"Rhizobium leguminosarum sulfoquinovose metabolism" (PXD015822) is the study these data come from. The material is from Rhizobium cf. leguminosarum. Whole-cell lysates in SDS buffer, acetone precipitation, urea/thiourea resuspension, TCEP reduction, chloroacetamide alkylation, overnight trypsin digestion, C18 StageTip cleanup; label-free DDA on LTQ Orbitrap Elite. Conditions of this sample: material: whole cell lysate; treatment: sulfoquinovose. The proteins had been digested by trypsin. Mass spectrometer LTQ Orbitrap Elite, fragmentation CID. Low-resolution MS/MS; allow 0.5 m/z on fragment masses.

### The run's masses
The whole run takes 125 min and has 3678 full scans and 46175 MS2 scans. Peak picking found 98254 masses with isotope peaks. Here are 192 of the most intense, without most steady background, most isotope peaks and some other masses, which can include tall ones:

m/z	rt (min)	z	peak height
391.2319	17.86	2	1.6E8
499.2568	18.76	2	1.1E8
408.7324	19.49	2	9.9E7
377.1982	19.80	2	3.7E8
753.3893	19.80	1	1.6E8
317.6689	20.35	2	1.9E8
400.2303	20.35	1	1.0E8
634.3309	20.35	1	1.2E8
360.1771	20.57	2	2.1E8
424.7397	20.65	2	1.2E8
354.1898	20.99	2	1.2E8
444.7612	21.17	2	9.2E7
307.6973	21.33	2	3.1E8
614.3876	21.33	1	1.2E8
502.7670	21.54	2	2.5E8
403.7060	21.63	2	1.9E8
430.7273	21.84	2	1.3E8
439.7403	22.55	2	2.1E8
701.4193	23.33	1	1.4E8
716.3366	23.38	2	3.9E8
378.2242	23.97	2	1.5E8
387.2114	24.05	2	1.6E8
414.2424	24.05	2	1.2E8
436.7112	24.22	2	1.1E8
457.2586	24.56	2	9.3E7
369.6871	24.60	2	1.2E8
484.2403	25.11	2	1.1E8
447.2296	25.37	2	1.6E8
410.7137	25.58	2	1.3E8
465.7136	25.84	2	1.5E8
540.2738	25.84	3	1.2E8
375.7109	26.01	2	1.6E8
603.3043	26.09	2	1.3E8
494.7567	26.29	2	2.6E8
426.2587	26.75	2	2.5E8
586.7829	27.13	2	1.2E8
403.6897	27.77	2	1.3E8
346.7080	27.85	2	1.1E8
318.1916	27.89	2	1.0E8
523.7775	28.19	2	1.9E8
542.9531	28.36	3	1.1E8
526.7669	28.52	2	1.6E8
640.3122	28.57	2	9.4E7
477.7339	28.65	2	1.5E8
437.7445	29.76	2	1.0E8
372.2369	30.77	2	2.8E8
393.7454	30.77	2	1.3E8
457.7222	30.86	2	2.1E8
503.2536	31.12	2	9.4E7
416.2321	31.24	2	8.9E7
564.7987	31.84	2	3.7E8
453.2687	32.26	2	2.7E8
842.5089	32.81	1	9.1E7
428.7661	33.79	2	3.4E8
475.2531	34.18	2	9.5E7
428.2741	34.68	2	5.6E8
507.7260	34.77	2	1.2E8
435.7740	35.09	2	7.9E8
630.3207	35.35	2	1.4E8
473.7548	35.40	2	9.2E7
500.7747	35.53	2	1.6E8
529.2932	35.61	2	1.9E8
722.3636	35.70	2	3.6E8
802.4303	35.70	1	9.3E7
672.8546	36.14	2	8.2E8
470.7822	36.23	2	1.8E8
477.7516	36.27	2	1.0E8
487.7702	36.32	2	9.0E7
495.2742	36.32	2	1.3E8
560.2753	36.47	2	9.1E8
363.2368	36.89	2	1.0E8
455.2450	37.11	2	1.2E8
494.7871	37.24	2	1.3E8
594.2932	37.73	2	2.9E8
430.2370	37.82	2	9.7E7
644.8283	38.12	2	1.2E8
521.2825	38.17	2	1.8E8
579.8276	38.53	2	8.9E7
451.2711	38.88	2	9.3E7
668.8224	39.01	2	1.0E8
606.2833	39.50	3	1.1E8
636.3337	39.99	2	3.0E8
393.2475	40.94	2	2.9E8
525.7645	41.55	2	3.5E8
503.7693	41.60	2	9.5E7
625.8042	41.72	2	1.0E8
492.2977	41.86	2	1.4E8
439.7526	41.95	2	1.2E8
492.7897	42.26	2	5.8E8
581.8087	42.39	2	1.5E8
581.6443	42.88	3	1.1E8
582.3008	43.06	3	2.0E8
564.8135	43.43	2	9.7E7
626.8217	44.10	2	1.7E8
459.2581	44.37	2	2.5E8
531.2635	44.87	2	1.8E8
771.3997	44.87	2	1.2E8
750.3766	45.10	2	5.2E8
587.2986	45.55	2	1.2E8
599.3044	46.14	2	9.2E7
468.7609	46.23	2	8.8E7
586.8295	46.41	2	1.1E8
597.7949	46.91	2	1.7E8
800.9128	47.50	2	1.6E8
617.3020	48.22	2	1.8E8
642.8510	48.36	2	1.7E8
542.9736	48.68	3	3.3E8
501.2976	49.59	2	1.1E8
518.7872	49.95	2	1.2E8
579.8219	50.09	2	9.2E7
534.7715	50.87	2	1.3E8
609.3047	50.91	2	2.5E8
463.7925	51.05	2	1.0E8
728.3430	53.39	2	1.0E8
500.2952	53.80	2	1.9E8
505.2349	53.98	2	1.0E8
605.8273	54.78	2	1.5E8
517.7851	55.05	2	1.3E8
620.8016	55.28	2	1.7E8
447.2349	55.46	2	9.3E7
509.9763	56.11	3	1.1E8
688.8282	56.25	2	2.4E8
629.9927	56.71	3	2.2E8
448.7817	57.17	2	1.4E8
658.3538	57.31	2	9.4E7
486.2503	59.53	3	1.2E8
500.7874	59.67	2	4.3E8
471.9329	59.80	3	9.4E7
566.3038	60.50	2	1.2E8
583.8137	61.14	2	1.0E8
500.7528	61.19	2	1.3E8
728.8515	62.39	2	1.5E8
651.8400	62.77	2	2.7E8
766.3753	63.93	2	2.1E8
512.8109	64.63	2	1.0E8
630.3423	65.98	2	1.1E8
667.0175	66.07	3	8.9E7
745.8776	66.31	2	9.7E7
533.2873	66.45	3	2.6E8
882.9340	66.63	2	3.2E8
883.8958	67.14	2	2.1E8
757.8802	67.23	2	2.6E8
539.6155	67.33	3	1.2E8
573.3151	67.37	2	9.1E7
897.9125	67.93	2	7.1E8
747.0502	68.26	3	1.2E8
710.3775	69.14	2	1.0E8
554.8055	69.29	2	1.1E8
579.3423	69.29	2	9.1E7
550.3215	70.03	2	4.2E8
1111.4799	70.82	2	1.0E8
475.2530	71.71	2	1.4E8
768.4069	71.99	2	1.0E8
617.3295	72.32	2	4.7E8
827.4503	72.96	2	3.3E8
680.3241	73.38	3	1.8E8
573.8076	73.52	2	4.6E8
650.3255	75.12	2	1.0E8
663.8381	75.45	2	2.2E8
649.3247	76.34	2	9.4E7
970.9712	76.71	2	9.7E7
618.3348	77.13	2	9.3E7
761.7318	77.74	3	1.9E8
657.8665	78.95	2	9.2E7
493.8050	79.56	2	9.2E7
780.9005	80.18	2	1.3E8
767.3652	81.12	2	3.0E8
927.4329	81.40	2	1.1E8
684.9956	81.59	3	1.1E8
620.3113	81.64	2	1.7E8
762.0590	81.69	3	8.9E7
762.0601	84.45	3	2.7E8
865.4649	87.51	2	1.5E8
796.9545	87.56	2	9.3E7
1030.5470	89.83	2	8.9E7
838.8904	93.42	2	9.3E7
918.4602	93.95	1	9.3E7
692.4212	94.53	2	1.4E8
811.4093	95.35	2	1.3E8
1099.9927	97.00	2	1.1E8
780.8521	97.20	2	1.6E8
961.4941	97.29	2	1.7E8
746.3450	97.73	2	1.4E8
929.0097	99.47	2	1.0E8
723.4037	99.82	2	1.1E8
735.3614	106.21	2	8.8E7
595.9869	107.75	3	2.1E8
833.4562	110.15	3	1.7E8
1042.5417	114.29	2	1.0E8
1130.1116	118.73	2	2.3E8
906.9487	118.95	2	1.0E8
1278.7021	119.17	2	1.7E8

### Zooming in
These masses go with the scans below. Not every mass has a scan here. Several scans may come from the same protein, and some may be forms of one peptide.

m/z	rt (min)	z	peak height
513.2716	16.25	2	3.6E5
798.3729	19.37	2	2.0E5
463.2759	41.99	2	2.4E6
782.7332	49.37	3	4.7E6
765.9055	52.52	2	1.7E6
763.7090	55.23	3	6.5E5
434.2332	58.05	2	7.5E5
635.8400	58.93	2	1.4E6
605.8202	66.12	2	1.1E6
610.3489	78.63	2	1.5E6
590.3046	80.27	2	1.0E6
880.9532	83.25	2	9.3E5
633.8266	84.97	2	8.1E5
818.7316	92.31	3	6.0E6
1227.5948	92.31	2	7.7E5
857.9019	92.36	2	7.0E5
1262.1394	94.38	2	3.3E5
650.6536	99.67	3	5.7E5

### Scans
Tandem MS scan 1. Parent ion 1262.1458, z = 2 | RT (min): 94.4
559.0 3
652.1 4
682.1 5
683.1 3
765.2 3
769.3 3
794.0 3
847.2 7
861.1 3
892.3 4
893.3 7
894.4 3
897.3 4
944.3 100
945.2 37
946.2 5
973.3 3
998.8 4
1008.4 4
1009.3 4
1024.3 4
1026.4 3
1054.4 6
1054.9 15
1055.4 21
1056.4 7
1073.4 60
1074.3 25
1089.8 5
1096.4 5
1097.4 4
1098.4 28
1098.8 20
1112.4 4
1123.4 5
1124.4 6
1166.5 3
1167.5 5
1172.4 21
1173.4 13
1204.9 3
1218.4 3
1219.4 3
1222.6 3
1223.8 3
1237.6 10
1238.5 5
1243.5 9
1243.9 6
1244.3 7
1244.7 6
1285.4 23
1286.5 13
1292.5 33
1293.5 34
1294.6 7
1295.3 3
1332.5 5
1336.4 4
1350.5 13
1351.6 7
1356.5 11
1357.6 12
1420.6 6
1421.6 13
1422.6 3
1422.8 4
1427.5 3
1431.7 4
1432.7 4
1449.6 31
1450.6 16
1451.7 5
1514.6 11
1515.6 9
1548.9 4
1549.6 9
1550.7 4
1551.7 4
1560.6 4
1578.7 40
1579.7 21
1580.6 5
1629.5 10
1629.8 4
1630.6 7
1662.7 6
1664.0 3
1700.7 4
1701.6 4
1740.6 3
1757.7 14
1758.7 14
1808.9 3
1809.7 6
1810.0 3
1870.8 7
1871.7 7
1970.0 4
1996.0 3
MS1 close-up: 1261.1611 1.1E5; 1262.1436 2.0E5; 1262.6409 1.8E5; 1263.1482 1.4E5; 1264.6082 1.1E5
Peak assignments: b8 = 765.2 | y8 = 847.2 | b10 = 893.3 | b10 iso1 = 894.4 | y9 = 944.3 | y9 iso1 = 945.2 | b11 = 1008.4 | y10-H2O = 1055.4 | y10 = 1073.4 | y10 iso1 = 1074.3 | y22²⁺ = 1098.4 | b13 = 1166.5 | y11 = 1172.4 | y11 iso1 = 1173.4 | b14 = 1237.6 | b14 iso1 = 1238.5 | y12 = 1285.4 | y12 iso1 = 1286.5 | b15-H2O = 1332.5 | b15 = 1350.5 | b15 iso1 = 1351.6 | y13 = 1356.5 | y13 iso1 = 1357.6 | a16 = 1421.6 | y14 = 1427.5 | b16 = 1449.6 | b16 iso1 = 1450.6 | y15 = 1514.6 | y15 iso1 = 1515.6 | b17 = 1578.7 | b17 iso1 = 1579.7 | y16 = 1629.5 | y17 = 1700.7 | y17 iso1 = 1701.6 | y18-NH3 = 1740.6 | y18 = 1757.7 | y18 iso1 = 1758.7 | y19 = 1870.8 | y19 iso1 = 1871.7
Peptide candidates:
#1 VGGIPEVLGADSAALVEPGNSDDLAR selected as M+1	secure
Source protein: Glycosyltransferase (GR257_04630, A0A7K3VBI2, Rhizobium leguminosarum)

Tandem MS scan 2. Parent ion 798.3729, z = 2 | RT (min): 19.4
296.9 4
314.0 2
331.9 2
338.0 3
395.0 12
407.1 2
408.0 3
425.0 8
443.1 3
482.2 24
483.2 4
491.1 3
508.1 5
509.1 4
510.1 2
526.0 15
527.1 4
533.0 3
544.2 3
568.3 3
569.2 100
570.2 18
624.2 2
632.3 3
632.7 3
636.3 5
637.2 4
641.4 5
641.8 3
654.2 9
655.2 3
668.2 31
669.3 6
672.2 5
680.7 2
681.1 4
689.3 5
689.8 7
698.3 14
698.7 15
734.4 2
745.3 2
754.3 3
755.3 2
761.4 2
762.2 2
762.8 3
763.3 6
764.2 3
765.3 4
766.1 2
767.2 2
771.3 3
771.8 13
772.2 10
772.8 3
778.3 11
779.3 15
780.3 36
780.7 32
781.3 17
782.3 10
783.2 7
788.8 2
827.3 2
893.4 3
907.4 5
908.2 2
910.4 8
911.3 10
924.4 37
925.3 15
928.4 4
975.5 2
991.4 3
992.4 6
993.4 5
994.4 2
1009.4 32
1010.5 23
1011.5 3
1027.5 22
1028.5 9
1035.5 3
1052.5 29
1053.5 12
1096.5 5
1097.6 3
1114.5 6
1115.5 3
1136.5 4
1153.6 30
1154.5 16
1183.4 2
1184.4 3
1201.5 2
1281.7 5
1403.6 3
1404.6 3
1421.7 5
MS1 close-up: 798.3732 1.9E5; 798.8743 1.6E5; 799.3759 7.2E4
Peak assignments: y3 = 395.0 | b4-H2O = 425.0 | b4 = 443.1 | y4 = 482.2 | y4 iso1 = 483.2 | b5 = 544.2 | y5 = 569.2 | y5 iso1 = 570.2 | b6-H2O = 654.2 | y6 = 668.2 | y6 iso1 = 669.3 | b6 = 672.2 | y12²⁺ = 698.3 | y7-H2O = 778.3 | y7-NH3 = 779.3 | y8-NH3 = 907.4 | b8-H2O = 910.4 | b8-NH3 = 911.3 | y8 = 924.4 | y8 iso1 = 925.3 | b8 = 928.4 | b9-H2O = 1009.4 | b9 = 1027.5 | b9 iso1 = 1028.5 | y9-NH3 = 1035.5 | y9 = 1052.5 | y9 iso1 = 1053.5 | b10-H2O = 1096.5 | b10 = 1114.5 | b10 iso1 = 1115.5 | y10-NH3 = 1136.5 | y10 = 1153.6 | y10 iso1 = 1154.5 | b11-NH3 = 1184.4 | b11 = 1201.5 | b13-H2O = 1403.6 | b13-NH3 = 1404.6 | b13 = 1421.7
Peptide candidates:
#1 EANQTQQQVSSGYR	secure
Source protein: Flagellin (A4A59_20095, A0A154II15, Rhizobium leguminosarum)

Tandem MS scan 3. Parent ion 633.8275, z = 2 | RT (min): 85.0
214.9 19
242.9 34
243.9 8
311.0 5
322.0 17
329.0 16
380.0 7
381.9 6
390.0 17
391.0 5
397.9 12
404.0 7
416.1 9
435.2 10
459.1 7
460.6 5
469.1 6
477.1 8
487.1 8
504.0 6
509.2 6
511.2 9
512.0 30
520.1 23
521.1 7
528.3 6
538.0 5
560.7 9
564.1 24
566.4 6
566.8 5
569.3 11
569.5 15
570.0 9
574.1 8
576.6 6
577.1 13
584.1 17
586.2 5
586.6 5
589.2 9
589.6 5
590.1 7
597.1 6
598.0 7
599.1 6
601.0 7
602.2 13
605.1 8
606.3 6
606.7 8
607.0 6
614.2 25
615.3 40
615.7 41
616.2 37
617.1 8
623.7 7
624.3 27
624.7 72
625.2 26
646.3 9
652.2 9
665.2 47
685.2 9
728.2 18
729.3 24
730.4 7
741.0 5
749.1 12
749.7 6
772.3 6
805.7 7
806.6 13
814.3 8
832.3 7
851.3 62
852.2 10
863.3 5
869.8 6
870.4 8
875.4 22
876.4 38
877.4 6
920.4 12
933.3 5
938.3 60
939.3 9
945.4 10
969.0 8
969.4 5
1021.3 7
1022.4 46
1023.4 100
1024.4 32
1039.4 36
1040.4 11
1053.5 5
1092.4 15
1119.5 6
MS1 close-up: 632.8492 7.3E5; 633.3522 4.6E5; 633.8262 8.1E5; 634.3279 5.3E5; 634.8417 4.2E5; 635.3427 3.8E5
Peak assignments: b4-H2O = 311.0 | y2 = 322.0 | b4 = 329.0 | b5 = 416.1 | y3 = 435.2 | y8²⁺ = 520.1 | y4 = 564.1 | b6-H2O = 584.1 | b6 = 602.2 | p-H2O²⁺ = 624.7 | y5 = 665.2 | b7-H2O = 685.2 | b8-H2O = 814.3 | b8 = 832.3 | y6 = 851.3 | y6 iso1 = 852.2 | y7-H2O = 920.4 | y7 = 938.3 | y7 iso1 = 939.3 | b9 = 945.4 | y8-H2O = 1021.3 | y8-NH3 = 1022.4 | y8 = 1039.4 | y8 iso1 = 1040.4 | b10 = 1092.4
Peptide candidates:
#1 AGVTSWTELFR	secure
Source protein: ABC transporter substrate-binding protein (GR204_12670, A0A6P0B6T6, Rhizobium leguminosarum)

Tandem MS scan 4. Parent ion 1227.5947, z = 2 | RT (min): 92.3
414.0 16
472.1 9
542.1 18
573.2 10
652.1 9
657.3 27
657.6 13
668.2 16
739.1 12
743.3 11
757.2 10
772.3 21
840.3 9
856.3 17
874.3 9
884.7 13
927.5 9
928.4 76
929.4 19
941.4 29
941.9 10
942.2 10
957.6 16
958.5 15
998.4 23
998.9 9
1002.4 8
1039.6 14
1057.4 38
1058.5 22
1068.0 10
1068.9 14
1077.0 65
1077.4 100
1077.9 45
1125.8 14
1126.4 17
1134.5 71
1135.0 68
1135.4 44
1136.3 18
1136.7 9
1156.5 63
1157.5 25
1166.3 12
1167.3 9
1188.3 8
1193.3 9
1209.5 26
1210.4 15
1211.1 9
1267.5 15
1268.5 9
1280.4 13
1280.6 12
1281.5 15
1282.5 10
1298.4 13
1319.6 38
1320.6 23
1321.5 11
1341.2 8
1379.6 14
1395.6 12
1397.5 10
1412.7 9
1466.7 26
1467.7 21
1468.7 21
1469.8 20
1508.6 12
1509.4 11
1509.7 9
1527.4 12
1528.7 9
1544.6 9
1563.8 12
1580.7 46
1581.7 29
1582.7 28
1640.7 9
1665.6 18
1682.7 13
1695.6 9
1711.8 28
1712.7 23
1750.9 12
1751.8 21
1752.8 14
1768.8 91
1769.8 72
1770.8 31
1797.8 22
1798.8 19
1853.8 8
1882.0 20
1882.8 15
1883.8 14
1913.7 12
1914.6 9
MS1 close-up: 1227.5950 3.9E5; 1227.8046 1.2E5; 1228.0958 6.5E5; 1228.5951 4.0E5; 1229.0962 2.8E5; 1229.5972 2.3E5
Peak assignments: b6 = 573.2 | y6 = 657.3 | b7-H2O = 668.2 | b8 = 743.3 | y7 = 772.3 | b9-H2O = 856.3 | b9 = 874.3 | y9 = 928.4 | y9 iso1 = 929.4 | y17²⁺ = 941.4 | y10 = 1057.4 | y10 iso1 = 1058.5 | y20²⁺ = 1077.0 | y21²⁺ = 1134.5 | y11 = 1156.5 | y11 iso1 = 1157.5 | b12-NH3 = 1281.5 | b12-NH3 iso1 = 1282.5 | b12 = 1298.4 | y12 = 1319.6 | y12 iso1 = 1320.6 | b13-H2O = 1379.6 | b13 = 1397.5 | y13 = 1466.7 | y13 iso1 = 1467.7 | b14-H2O = 1508.6 | b14-H2O iso1 = 1509.4 | y14 = 1580.7 | y14 iso1 = 1581.7 | b16-NH3 = 1665.6 | b16 = 1682.7 | y15 = 1711.8 | y15 iso1 = 1712.7 | y16-NH3 = 1751.8 | y16-NH3 iso1 = 1752.8 | y16 = 1768.8 | y16 iso1 = 1769.8 | b17 = 1797.8 | b17 iso1 = 1798.8 | y17 = 1882.0 | y17 iso1 = 1882.8
Peptide candidates:
#1 ADDGTLLGMNFYVEGVDDKLPGK	secure
Source protein: BMP family ABC transporter substrate-binding protein (HLI17_25365, A0A7Y2R8X7, Rhizobium laguerreae)

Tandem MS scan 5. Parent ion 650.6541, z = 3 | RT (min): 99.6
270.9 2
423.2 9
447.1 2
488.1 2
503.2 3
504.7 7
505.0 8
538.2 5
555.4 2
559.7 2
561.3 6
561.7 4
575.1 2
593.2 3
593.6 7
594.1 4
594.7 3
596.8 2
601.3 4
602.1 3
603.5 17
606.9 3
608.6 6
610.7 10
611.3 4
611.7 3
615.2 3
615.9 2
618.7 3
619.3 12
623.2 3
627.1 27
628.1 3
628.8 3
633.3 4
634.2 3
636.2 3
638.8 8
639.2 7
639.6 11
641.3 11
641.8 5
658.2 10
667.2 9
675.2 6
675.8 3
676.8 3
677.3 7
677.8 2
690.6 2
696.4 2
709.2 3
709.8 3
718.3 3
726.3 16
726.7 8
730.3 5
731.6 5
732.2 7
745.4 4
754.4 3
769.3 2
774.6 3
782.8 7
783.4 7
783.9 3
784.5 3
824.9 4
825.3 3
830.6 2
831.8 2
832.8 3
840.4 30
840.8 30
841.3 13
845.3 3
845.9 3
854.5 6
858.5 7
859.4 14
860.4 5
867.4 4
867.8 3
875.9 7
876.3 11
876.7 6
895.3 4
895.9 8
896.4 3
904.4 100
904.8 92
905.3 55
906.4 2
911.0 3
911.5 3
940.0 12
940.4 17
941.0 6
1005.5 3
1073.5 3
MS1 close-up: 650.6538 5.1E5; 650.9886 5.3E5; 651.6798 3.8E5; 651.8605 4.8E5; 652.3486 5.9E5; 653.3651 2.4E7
Peak assignments: none made
Peptide candidates: no peptide assigned

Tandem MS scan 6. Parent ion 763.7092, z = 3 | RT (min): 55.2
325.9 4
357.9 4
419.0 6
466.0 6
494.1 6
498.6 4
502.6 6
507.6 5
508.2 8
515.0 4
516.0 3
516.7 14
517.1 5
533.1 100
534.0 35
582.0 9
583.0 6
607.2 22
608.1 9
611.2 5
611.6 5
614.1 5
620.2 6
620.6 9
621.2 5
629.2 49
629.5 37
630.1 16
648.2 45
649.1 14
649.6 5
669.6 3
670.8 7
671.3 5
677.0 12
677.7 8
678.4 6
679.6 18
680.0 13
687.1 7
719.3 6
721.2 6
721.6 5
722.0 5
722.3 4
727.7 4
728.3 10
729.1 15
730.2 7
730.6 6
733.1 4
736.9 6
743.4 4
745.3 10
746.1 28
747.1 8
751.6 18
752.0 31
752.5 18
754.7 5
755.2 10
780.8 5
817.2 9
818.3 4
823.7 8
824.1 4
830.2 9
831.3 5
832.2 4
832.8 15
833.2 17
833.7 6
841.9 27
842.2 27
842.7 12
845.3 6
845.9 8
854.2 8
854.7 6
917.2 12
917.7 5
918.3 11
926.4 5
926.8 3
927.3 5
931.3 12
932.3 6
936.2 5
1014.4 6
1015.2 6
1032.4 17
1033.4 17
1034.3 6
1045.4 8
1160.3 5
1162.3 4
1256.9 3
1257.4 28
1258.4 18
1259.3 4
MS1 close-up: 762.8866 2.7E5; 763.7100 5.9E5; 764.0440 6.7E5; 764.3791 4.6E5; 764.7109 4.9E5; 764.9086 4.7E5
Peak assignments: y5 = 419.0 | b4 = 494.1 | b9²⁺ = 516.7 | y6 = 582.0 | b5 = 607.2 | b5 iso1 = 608.1 | y12²⁺ = 629.2 | b12-H2O²⁺ = 677.7 | y13²⁺ = 679.6 | y7 = 729.1 | y14²⁺ = 736.9 | b14²⁺ = 780.8 | b7 = 817.2 | b7 iso1 = 818.3 | y8 = 830.2 | y8 iso1 = 831.3 | y16-H2O²⁺ = 832.8 | y16²⁺ = 842.2 | b15²⁺ = 854.2 | y9 = 917.2 | b8 = 931.3 | b8 iso1 = 932.3 | b9-H2O = 1014.4 | b9 = 1032.4 | y10 = 1045.4 | y11 = 1160.3 | y12 = 1257.4 | y12 iso1 = 1258.4
Peptide candidates:
#1 LEHNLPLNTPDQSTFYGGTGK	secure
Source protein: Alkene reductase (A4A59_29725, A0A154IBF9, Rhizobium leguminosarum)

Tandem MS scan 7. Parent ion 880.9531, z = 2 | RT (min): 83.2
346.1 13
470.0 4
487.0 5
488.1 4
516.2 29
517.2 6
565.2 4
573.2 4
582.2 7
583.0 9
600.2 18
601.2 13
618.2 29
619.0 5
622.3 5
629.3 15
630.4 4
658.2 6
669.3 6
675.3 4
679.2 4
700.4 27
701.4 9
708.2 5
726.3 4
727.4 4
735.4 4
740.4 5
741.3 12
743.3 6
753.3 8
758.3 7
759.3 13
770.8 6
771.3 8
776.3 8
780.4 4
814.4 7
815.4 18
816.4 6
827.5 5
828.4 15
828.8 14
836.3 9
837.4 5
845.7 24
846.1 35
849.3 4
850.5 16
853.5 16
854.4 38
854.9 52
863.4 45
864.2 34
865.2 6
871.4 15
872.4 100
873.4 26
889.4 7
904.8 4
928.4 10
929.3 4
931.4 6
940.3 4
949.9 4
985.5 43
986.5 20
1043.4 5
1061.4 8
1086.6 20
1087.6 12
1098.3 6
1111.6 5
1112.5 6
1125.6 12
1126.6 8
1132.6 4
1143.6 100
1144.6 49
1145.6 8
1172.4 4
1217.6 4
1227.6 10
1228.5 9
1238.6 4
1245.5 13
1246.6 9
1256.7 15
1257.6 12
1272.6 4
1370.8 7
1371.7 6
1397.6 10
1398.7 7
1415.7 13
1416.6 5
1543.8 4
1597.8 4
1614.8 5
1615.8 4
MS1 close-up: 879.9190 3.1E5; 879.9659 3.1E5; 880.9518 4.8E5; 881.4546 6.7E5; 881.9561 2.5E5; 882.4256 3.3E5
Peak assignments: y4 = 346.1 | y6 = 516.2 | y6 iso1 = 517.2 | b6-H2O = 600.2 | b6 = 618.2 | b6 iso1 = 619.0 | y7 = 629.3 | y7 iso1 = 630.4 | b7-NH3 = 658.2 | b7 = 675.3 | y8 = 700.4 | y8 iso1 = 701.4 | b8-H2O = 758.3 | b8-NH3 = 759.3 | b8 = 776.3 | y9 = 815.4 | y9 iso1 = 816.4 | y18-H2O²⁺ = 828.4 | b9-H2O = 871.4 | y10 = 872.4 | y10 iso1 = 873.4 | b9 = 889.4 | b10-H2O = 928.4 | y11 = 985.5 | y11 iso1 = 986.5 | b11-H2O = 1043.4 | b11 = 1061.4 | y12 = 1086.6 | y12 iso1 = 1087.6 | y13-H2O = 1125.6 | y13-H2O iso1 = 1126.6 | y13 = 1143.6 | y13 iso1 = 1144.6 | a13 = 1217.6 | b13-H2O = 1227.6 | y14-H2O = 1238.6 | b13 = 1245.5 | b13 iso1 = 1246.6 | y14 = 1256.7 | y14 iso1 = 1257.6 | y15 = 1370.8 | y15 iso1 = 1371.7 | b15-H2O = 1397.6 | b15 = 1415.7 | b15 iso1 = 1416.6 | b17 = 1543.8 | b18 = 1614.8 | b18 iso1 = 1615.8
Peptide candidates:
#1 SDSTNLGTIGDALGLGAAK	secure
Source protein: Flagellin (A4A59_20095, A0A154II15, Rhizobium leguminosarum)

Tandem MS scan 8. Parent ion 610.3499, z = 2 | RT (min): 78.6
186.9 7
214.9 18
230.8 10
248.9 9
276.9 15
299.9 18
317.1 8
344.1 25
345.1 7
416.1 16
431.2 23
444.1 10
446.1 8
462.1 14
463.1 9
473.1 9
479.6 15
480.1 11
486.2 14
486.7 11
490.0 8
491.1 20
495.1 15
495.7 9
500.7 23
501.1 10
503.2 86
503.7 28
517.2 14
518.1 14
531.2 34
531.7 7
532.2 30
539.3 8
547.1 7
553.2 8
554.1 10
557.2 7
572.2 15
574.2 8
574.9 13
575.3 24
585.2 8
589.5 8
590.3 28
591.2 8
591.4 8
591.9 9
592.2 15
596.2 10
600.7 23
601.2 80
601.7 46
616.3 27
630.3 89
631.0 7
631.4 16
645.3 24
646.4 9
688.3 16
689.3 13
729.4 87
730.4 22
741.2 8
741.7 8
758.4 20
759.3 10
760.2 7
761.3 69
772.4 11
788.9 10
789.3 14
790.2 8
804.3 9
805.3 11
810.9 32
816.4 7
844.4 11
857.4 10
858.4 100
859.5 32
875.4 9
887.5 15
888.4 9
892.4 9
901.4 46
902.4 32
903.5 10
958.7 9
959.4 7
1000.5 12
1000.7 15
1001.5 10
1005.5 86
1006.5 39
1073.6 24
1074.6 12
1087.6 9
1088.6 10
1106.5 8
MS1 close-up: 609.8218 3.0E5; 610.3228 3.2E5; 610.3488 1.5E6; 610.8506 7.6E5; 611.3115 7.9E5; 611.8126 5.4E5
Peak assignments: b2 = 214.9 | b3-H2O = 344.1 | y4 = 416.1 | b4-H2O = 473.1 | b4 = 491.1 | y9²⁺ = 503.2 | y5 = 531.2 | b5 = 590.3 | b5 iso1 = 591.2 | p-H2O²⁺ = 601.2 | y6 = 630.3 | y7 = 729.4 | y7 iso1 = 730.4 | b7 = 804.3 | b8-H2O = 857.4 | y8 = 858.4 | y8 iso1 = 859.5 | b8 = 875.4 | y9 = 1005.5 | y9 iso1 = 1006.5 | b10 = 1073.6 | b10 iso1 = 1074.6 | y10 = 1106.5
Peptide candidates:
#1 LTFEVVDAVVK	secure
Source protein: Alkene reductase (A4A59_29725, A0A154IBF9, Rhizobium leguminosarum)

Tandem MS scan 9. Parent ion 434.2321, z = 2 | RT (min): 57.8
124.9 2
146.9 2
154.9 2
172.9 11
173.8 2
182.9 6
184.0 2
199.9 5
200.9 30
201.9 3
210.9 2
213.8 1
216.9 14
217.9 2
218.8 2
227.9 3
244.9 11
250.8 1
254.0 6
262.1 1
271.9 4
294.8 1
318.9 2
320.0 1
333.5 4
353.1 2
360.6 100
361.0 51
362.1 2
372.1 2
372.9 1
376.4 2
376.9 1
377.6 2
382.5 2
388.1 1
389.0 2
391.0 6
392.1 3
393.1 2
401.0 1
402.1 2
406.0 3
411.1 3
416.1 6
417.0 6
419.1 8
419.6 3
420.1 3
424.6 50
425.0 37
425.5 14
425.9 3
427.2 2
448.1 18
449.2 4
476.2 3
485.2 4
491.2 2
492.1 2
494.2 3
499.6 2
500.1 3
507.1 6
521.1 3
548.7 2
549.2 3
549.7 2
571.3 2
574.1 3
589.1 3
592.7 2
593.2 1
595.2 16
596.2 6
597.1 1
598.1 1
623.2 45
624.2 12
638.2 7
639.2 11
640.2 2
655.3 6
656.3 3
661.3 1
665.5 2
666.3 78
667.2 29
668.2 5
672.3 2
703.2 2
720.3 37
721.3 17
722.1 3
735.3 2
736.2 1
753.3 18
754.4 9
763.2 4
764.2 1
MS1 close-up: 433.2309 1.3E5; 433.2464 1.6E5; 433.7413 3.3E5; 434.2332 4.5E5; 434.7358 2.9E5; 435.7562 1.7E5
Peak assignments: none made
Peptide candidates: not identified

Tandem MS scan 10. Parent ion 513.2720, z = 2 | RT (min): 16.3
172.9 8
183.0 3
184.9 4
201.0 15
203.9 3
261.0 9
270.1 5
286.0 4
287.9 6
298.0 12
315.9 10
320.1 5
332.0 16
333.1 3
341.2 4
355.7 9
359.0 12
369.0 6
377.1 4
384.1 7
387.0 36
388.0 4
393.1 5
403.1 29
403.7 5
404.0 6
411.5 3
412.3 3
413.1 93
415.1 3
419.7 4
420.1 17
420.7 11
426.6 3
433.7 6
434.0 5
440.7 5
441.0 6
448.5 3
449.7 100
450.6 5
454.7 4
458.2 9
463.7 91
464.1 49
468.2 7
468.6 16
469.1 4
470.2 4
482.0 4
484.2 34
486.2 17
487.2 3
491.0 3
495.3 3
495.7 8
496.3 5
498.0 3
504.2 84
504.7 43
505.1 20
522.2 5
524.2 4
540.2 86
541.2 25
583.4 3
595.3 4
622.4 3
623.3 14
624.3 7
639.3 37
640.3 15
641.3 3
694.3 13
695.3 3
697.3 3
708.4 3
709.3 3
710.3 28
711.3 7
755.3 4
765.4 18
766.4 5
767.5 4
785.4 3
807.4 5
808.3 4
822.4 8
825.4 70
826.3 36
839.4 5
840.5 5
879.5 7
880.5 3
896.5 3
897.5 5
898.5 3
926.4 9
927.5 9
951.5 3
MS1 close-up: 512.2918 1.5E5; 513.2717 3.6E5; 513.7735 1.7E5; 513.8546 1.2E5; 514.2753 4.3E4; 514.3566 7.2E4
Peak assignments: b2-H2O = 183.0 | b2 = 201.0 | y3 = 261.0 | b3-H2O = 298.0 | y4 = 332.0 | y8²⁺ = 355.7 | a4 = 359.0 | b4 = 387.0 | b4 iso1 = 388.0 | y5 = 403.1 | y9²⁺ = 413.1 | a5 = 458.2 | y10²⁺ = 463.7 | b5-H2O = 468.2 | b5 = 486.2 | b5 iso1 = 487.2 | p-H2O²⁺ = 504.2 | y6 = 540.2 | y6 iso1 = 541.2 | b6 = 623.3 | b6 iso1 = 624.3 | y7 = 639.3 | y7 iso1 = 640.3 | b7 = 694.3 | b7 iso1 = 695.3 | y8 = 710.3 | y8 iso1 = 711.3 | b8 = 765.4 | b8 iso1 = 766.4 | y9-H2O = 807.4 | b9 = 822.4 | y9 = 825.4 | y9 iso1 = 826.3 | y10 = 926.4
Peptide candidates:
#1 VTDAVHAAGGK	secure
Source protein: Alkene reductase (A4A59_29725, A0A154IBF9, Rhizobium leguminosarum)

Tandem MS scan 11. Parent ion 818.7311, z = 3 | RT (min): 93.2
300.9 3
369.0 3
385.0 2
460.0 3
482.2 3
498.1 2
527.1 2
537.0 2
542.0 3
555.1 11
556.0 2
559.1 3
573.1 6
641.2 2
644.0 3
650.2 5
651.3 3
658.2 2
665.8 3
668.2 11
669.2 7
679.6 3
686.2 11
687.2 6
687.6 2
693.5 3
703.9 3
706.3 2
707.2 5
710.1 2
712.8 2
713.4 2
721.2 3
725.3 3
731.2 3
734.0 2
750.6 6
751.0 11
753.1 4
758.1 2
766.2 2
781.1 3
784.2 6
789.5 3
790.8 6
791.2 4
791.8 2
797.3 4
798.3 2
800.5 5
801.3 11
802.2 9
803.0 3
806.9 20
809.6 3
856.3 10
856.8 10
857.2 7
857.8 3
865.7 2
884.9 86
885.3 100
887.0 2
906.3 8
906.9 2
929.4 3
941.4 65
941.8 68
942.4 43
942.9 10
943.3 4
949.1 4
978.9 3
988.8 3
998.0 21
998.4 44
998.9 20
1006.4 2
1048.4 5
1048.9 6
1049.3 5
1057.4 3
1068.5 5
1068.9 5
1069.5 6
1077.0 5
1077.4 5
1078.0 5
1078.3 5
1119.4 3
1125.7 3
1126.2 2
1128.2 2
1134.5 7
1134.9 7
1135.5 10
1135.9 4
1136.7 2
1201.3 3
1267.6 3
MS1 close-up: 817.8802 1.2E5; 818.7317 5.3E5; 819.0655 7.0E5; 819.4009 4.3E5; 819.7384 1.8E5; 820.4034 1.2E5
Peak assignments: b6-H2O = 555.1 | b6-H2O iso1 = 556.0 | b7-H2O = 668.2 | b7 = 686.2 | b7 iso1 = 687.2 | y15²⁺ = 856.8 | y16²⁺ = 885.3 | y17²⁺ = 941.8 | y18²⁺ = 998.4 | b11 = 1135.5
Peptide candidates:
#1 ADDGTLLGMNFYVEGVDDKLPGK	secure
Source protein: BMP family ABC transporter substrate-binding protein (HLI17_25365, A0A7Y2R8X7, Rhizobium laguerreae)

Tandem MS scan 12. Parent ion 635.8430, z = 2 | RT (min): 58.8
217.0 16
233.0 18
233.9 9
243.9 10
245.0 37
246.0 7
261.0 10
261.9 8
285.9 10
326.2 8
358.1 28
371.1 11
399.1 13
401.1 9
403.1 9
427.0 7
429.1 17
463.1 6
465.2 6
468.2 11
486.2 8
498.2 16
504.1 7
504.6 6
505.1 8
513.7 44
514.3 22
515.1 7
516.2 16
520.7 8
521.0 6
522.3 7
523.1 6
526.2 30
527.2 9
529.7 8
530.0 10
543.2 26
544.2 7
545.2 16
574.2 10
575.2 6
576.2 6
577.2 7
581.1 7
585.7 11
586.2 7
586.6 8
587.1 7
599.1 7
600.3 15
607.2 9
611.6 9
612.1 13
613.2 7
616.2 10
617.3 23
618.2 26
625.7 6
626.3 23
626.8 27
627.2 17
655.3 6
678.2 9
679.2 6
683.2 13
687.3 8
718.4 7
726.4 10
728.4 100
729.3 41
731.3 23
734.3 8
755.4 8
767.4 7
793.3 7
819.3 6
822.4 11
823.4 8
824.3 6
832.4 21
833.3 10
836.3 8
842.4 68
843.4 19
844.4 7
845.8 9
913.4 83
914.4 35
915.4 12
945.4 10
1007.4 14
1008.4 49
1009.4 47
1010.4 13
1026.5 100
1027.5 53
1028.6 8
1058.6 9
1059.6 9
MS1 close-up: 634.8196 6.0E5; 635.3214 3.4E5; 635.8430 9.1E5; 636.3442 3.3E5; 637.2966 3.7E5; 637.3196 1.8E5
Peak assignments: a2 = 217.0 | b2 = 245.0 | b3 = 358.1 | a4 = 401.1 | y3 = 403.1 | b4 = 429.1 | y9²⁺ = 513.7 | y4 = 516.2 | b5-NH3 = 526.2 | b5-NH3 iso1 = 527.2 | b5 = 543.2 | b5 iso1 = 544.2 | p-H2O²⁺ = 626.8 | y6 = 728.4 | y6 iso1 = 729.3 | b7 = 755.4 | y7 = 842.4 | y7 iso1 = 843.4 | y8 = 913.4 | y8 iso1 = 914.4 | y9 = 1026.5 | y9 iso1 = 1027.5
Peptide candidates:
#1 PFIANPDLVER	secure
Source protein: Alkene reductase (A4A59_29725, A0A154IBF9, Rhizobium leguminosarum)

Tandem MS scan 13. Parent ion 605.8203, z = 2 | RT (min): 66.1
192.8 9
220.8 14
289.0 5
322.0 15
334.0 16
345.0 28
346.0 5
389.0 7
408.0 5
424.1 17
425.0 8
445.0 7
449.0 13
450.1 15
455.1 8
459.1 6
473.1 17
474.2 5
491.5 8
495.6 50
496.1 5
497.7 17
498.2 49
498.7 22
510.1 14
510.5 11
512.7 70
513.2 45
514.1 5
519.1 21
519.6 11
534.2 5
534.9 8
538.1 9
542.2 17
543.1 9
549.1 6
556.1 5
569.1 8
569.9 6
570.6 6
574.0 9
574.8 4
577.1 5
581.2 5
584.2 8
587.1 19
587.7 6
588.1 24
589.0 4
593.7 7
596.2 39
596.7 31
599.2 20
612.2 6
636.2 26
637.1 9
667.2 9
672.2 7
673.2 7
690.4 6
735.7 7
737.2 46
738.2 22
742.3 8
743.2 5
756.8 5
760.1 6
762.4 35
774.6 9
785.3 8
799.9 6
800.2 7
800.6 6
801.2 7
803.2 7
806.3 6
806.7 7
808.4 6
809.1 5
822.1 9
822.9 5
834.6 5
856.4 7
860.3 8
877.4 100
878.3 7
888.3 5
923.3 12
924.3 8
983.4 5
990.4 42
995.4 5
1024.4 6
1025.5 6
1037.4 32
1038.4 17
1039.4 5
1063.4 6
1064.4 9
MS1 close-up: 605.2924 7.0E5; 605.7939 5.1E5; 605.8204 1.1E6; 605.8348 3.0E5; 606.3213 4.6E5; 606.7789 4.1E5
Peak assignments: b2 = 220.8 | b3 = 334.0 | b4 = 449.0 | y8²⁺ = 495.6 | y5-H2O = 581.2 | a5 = 584.2 | p-H2O²⁺ = 596.7 | y5 = 599.2 | b5 = 612.2 | y6 = 762.4 | y7-NH3 = 860.3 | y7 = 877.4 | y7 iso1 = 878.3 | y8 = 990.4 | b9 = 1064.4
Peptide candidates:
#1 GYIDYPILEK	secure
Source protein: Alkene reductase (A4A59_29725, A0A154IBF9, Rhizobium leguminosarum)

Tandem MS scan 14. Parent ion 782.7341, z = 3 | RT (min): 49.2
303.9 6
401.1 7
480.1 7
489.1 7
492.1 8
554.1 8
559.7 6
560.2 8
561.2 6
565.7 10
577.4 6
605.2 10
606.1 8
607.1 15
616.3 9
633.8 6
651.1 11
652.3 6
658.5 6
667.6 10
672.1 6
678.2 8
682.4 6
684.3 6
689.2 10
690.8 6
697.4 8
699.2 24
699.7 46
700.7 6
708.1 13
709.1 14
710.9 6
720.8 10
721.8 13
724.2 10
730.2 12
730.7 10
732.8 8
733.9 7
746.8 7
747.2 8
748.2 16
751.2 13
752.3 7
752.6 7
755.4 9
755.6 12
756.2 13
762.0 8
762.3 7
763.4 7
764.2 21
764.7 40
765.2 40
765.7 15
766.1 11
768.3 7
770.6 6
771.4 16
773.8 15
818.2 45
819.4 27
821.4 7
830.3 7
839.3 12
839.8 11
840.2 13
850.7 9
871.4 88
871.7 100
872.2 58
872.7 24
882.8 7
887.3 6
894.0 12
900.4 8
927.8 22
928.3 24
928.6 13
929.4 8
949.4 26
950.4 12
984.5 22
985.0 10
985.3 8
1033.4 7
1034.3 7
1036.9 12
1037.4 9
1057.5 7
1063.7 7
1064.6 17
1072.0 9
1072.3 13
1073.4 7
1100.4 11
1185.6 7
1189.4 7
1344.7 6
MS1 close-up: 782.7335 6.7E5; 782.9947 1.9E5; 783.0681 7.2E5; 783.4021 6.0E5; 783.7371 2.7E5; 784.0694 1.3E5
Peak assignments: none made
Peptide candidates: no peptide assigned

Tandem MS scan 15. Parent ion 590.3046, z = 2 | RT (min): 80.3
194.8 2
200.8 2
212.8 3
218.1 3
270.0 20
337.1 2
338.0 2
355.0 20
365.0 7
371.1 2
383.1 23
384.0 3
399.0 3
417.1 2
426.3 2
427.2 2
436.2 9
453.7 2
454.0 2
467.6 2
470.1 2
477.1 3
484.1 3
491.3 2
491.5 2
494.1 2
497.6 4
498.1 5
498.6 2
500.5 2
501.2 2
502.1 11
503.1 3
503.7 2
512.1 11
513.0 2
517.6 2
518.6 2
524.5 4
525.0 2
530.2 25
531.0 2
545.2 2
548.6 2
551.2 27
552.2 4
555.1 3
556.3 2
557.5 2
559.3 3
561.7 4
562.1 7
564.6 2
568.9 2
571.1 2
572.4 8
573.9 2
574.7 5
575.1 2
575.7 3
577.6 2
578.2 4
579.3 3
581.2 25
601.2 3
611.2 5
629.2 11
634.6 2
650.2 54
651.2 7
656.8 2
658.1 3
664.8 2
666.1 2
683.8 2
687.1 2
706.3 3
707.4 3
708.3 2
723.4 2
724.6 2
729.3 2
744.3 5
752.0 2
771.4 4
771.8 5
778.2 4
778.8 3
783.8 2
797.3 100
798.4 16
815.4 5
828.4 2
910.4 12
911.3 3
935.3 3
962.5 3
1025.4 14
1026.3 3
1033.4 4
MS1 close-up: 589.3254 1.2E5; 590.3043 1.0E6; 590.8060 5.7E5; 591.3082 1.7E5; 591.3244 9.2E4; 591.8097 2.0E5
Peak assignments: y2 = 218.1 | b3 = 270.0 | a4 = 355.0 | b4 = 383.1 | b4 iso1 = 384.0 | y4 = 436.2 | a5 = 502.1 | b5-H2O = 512.1 | b5-H2O iso1 = 513.0 | b5 = 530.2 | b5 iso1 = 531.0 | y5 = 551.2 | y5 iso1 = 552.2 | p-H2O²⁺ = 581.2 | a6 = 601.2 | b6-H2O = 611.2 | b6 = 629.2 | y6 = 650.2 | y6 iso1 = 651.2 | b7 = 744.3 | y7 = 797.3 | y7 iso1 = 798.4 | b8 = 815.4 | y8 = 910.4 | y8 iso1 = 911.3 | b9 = 962.5 | y9 = 1025.4 | y9 iso1 = 1026.3 | b10 = 1033.4
Peptide candidates:
#1 GPDLFVDAFAK	secure
Source protein: Glycosyltransferase (GR257_04630, A0A7K3VBI2, Rhizobium leguminosarum)

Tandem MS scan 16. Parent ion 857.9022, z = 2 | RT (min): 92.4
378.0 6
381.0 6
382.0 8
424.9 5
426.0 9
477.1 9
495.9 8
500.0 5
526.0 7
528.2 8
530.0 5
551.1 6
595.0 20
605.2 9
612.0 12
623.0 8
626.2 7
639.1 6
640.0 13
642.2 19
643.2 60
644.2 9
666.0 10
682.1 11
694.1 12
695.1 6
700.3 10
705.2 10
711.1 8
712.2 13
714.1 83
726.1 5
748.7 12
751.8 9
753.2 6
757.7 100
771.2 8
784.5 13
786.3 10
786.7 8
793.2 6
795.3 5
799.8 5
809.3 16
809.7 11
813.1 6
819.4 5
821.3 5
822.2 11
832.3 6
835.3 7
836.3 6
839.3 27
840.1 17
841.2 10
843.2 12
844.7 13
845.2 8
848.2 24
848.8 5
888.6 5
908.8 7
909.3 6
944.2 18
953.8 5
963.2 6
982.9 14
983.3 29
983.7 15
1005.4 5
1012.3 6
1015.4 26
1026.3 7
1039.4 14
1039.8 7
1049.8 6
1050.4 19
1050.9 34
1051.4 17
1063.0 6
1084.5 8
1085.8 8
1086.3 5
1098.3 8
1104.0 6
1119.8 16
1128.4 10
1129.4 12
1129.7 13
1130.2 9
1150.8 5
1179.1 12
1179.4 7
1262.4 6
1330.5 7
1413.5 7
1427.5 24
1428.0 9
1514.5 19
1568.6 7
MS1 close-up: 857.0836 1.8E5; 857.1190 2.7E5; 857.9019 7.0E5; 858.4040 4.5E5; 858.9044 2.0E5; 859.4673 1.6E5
Peak assignments: y4 = 526.0 | b7-H2O = 682.1 | b7 = 700.3 | y5 = 712.2 | y12²⁺ = 714.1 | b8-H2O = 753.2 | y13²⁺ = 757.7 | b8 = 771.2 | y6 = 843.2 | p-H2O²⁺ = 848.8 | y7 = 944.2 | y8 = 1015.4 | y9 = 1128.4 | y11 = 1330.5 | y12 = 1427.5 | y13 = 1514.5 | b14 = 1568.6
Peptide candidates:
#1 SISPSDIATMWDTYK	uncertain
#2 SISPSDLATMWDTYK	uncertain
Source protein: Glycosyltransferase (GR257_04630, A0A7K3VBI2, Rhizobium leguminosarum)

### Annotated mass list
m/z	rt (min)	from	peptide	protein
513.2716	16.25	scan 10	VTDAVHAAGGK	Alkene reductase (A0A154IBF9)
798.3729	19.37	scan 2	EANQTQQQVSSGYR	Flagellin (A0A154II15)
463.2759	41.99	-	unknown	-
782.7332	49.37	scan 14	unknown	-
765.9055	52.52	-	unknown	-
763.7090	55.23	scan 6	LEHNLPLNTPDQSTFYGGTGK	Alkene reductase (A0A154IBF9)
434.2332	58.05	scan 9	unknown	-
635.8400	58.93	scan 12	PFIANPDLVER	Alkene reductase (A0A154IBF9)
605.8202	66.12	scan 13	GYIDYPILEK	Alkene reductase (A0A154IBF9)
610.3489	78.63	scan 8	LTFEVVDAVVK	Alkene reductase (A0A154IBF9)
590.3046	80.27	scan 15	GPDLFVDAFAK	Glycosyltransferase (A0A7K3VBI2)
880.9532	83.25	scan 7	SDSTNLGTIGDALGLGAAK	Flagellin (A0A154II15)
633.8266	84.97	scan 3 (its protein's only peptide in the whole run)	AGVTSWTELFR	ABC transporter substrate-binding protein (A0A6P0B6T6) (rests on one peptide)
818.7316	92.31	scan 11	ADDGTLLGMNFYVEGVDDKLPGK	BMP family ABC transporter substrate-binding protein (A0A7Y2R8X7)
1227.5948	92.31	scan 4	ADDGTLLGMNFYVEGVDDKLPGK	BMP family ABC transporter substrate-binding protein (A0A7Y2R8X7)
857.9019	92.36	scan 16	SISPSDIATMWDTYK (I or L uncertain)	Glycosyltransferase (A0A7K3VBI2)
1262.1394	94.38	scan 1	VGGIPEVLGADSAALVEPGNSDDLAR selected as M+1	Glycosyltransferase (A0A7K3VBI2)
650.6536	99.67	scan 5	unknown	-

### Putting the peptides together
- Scans 1, 15 and 16: 3 peptides of Glycosyltransferase (GR257_04630, A0A7K3VBI2, Rhizobium leguminosarum). These scans cover residues 74-88, 217-227 and 309-334 of its 393 residues.
- Scans 2 and 7: 2 peptides of Flagellin (A4A59_20095, A0A154II15, Rhizobium leguminosarum). These scans cover residues 23-36 and 55-73 of its 320 residues.
- Scans 6, 8, 10, 12 and 13: 5 peptides of Alkene reductase (A4A59_29725, A0A154IBF9, Rhizobium leguminosarum). These scans cover residues 83-93, 210-220 and 331-372 of its 374 residues.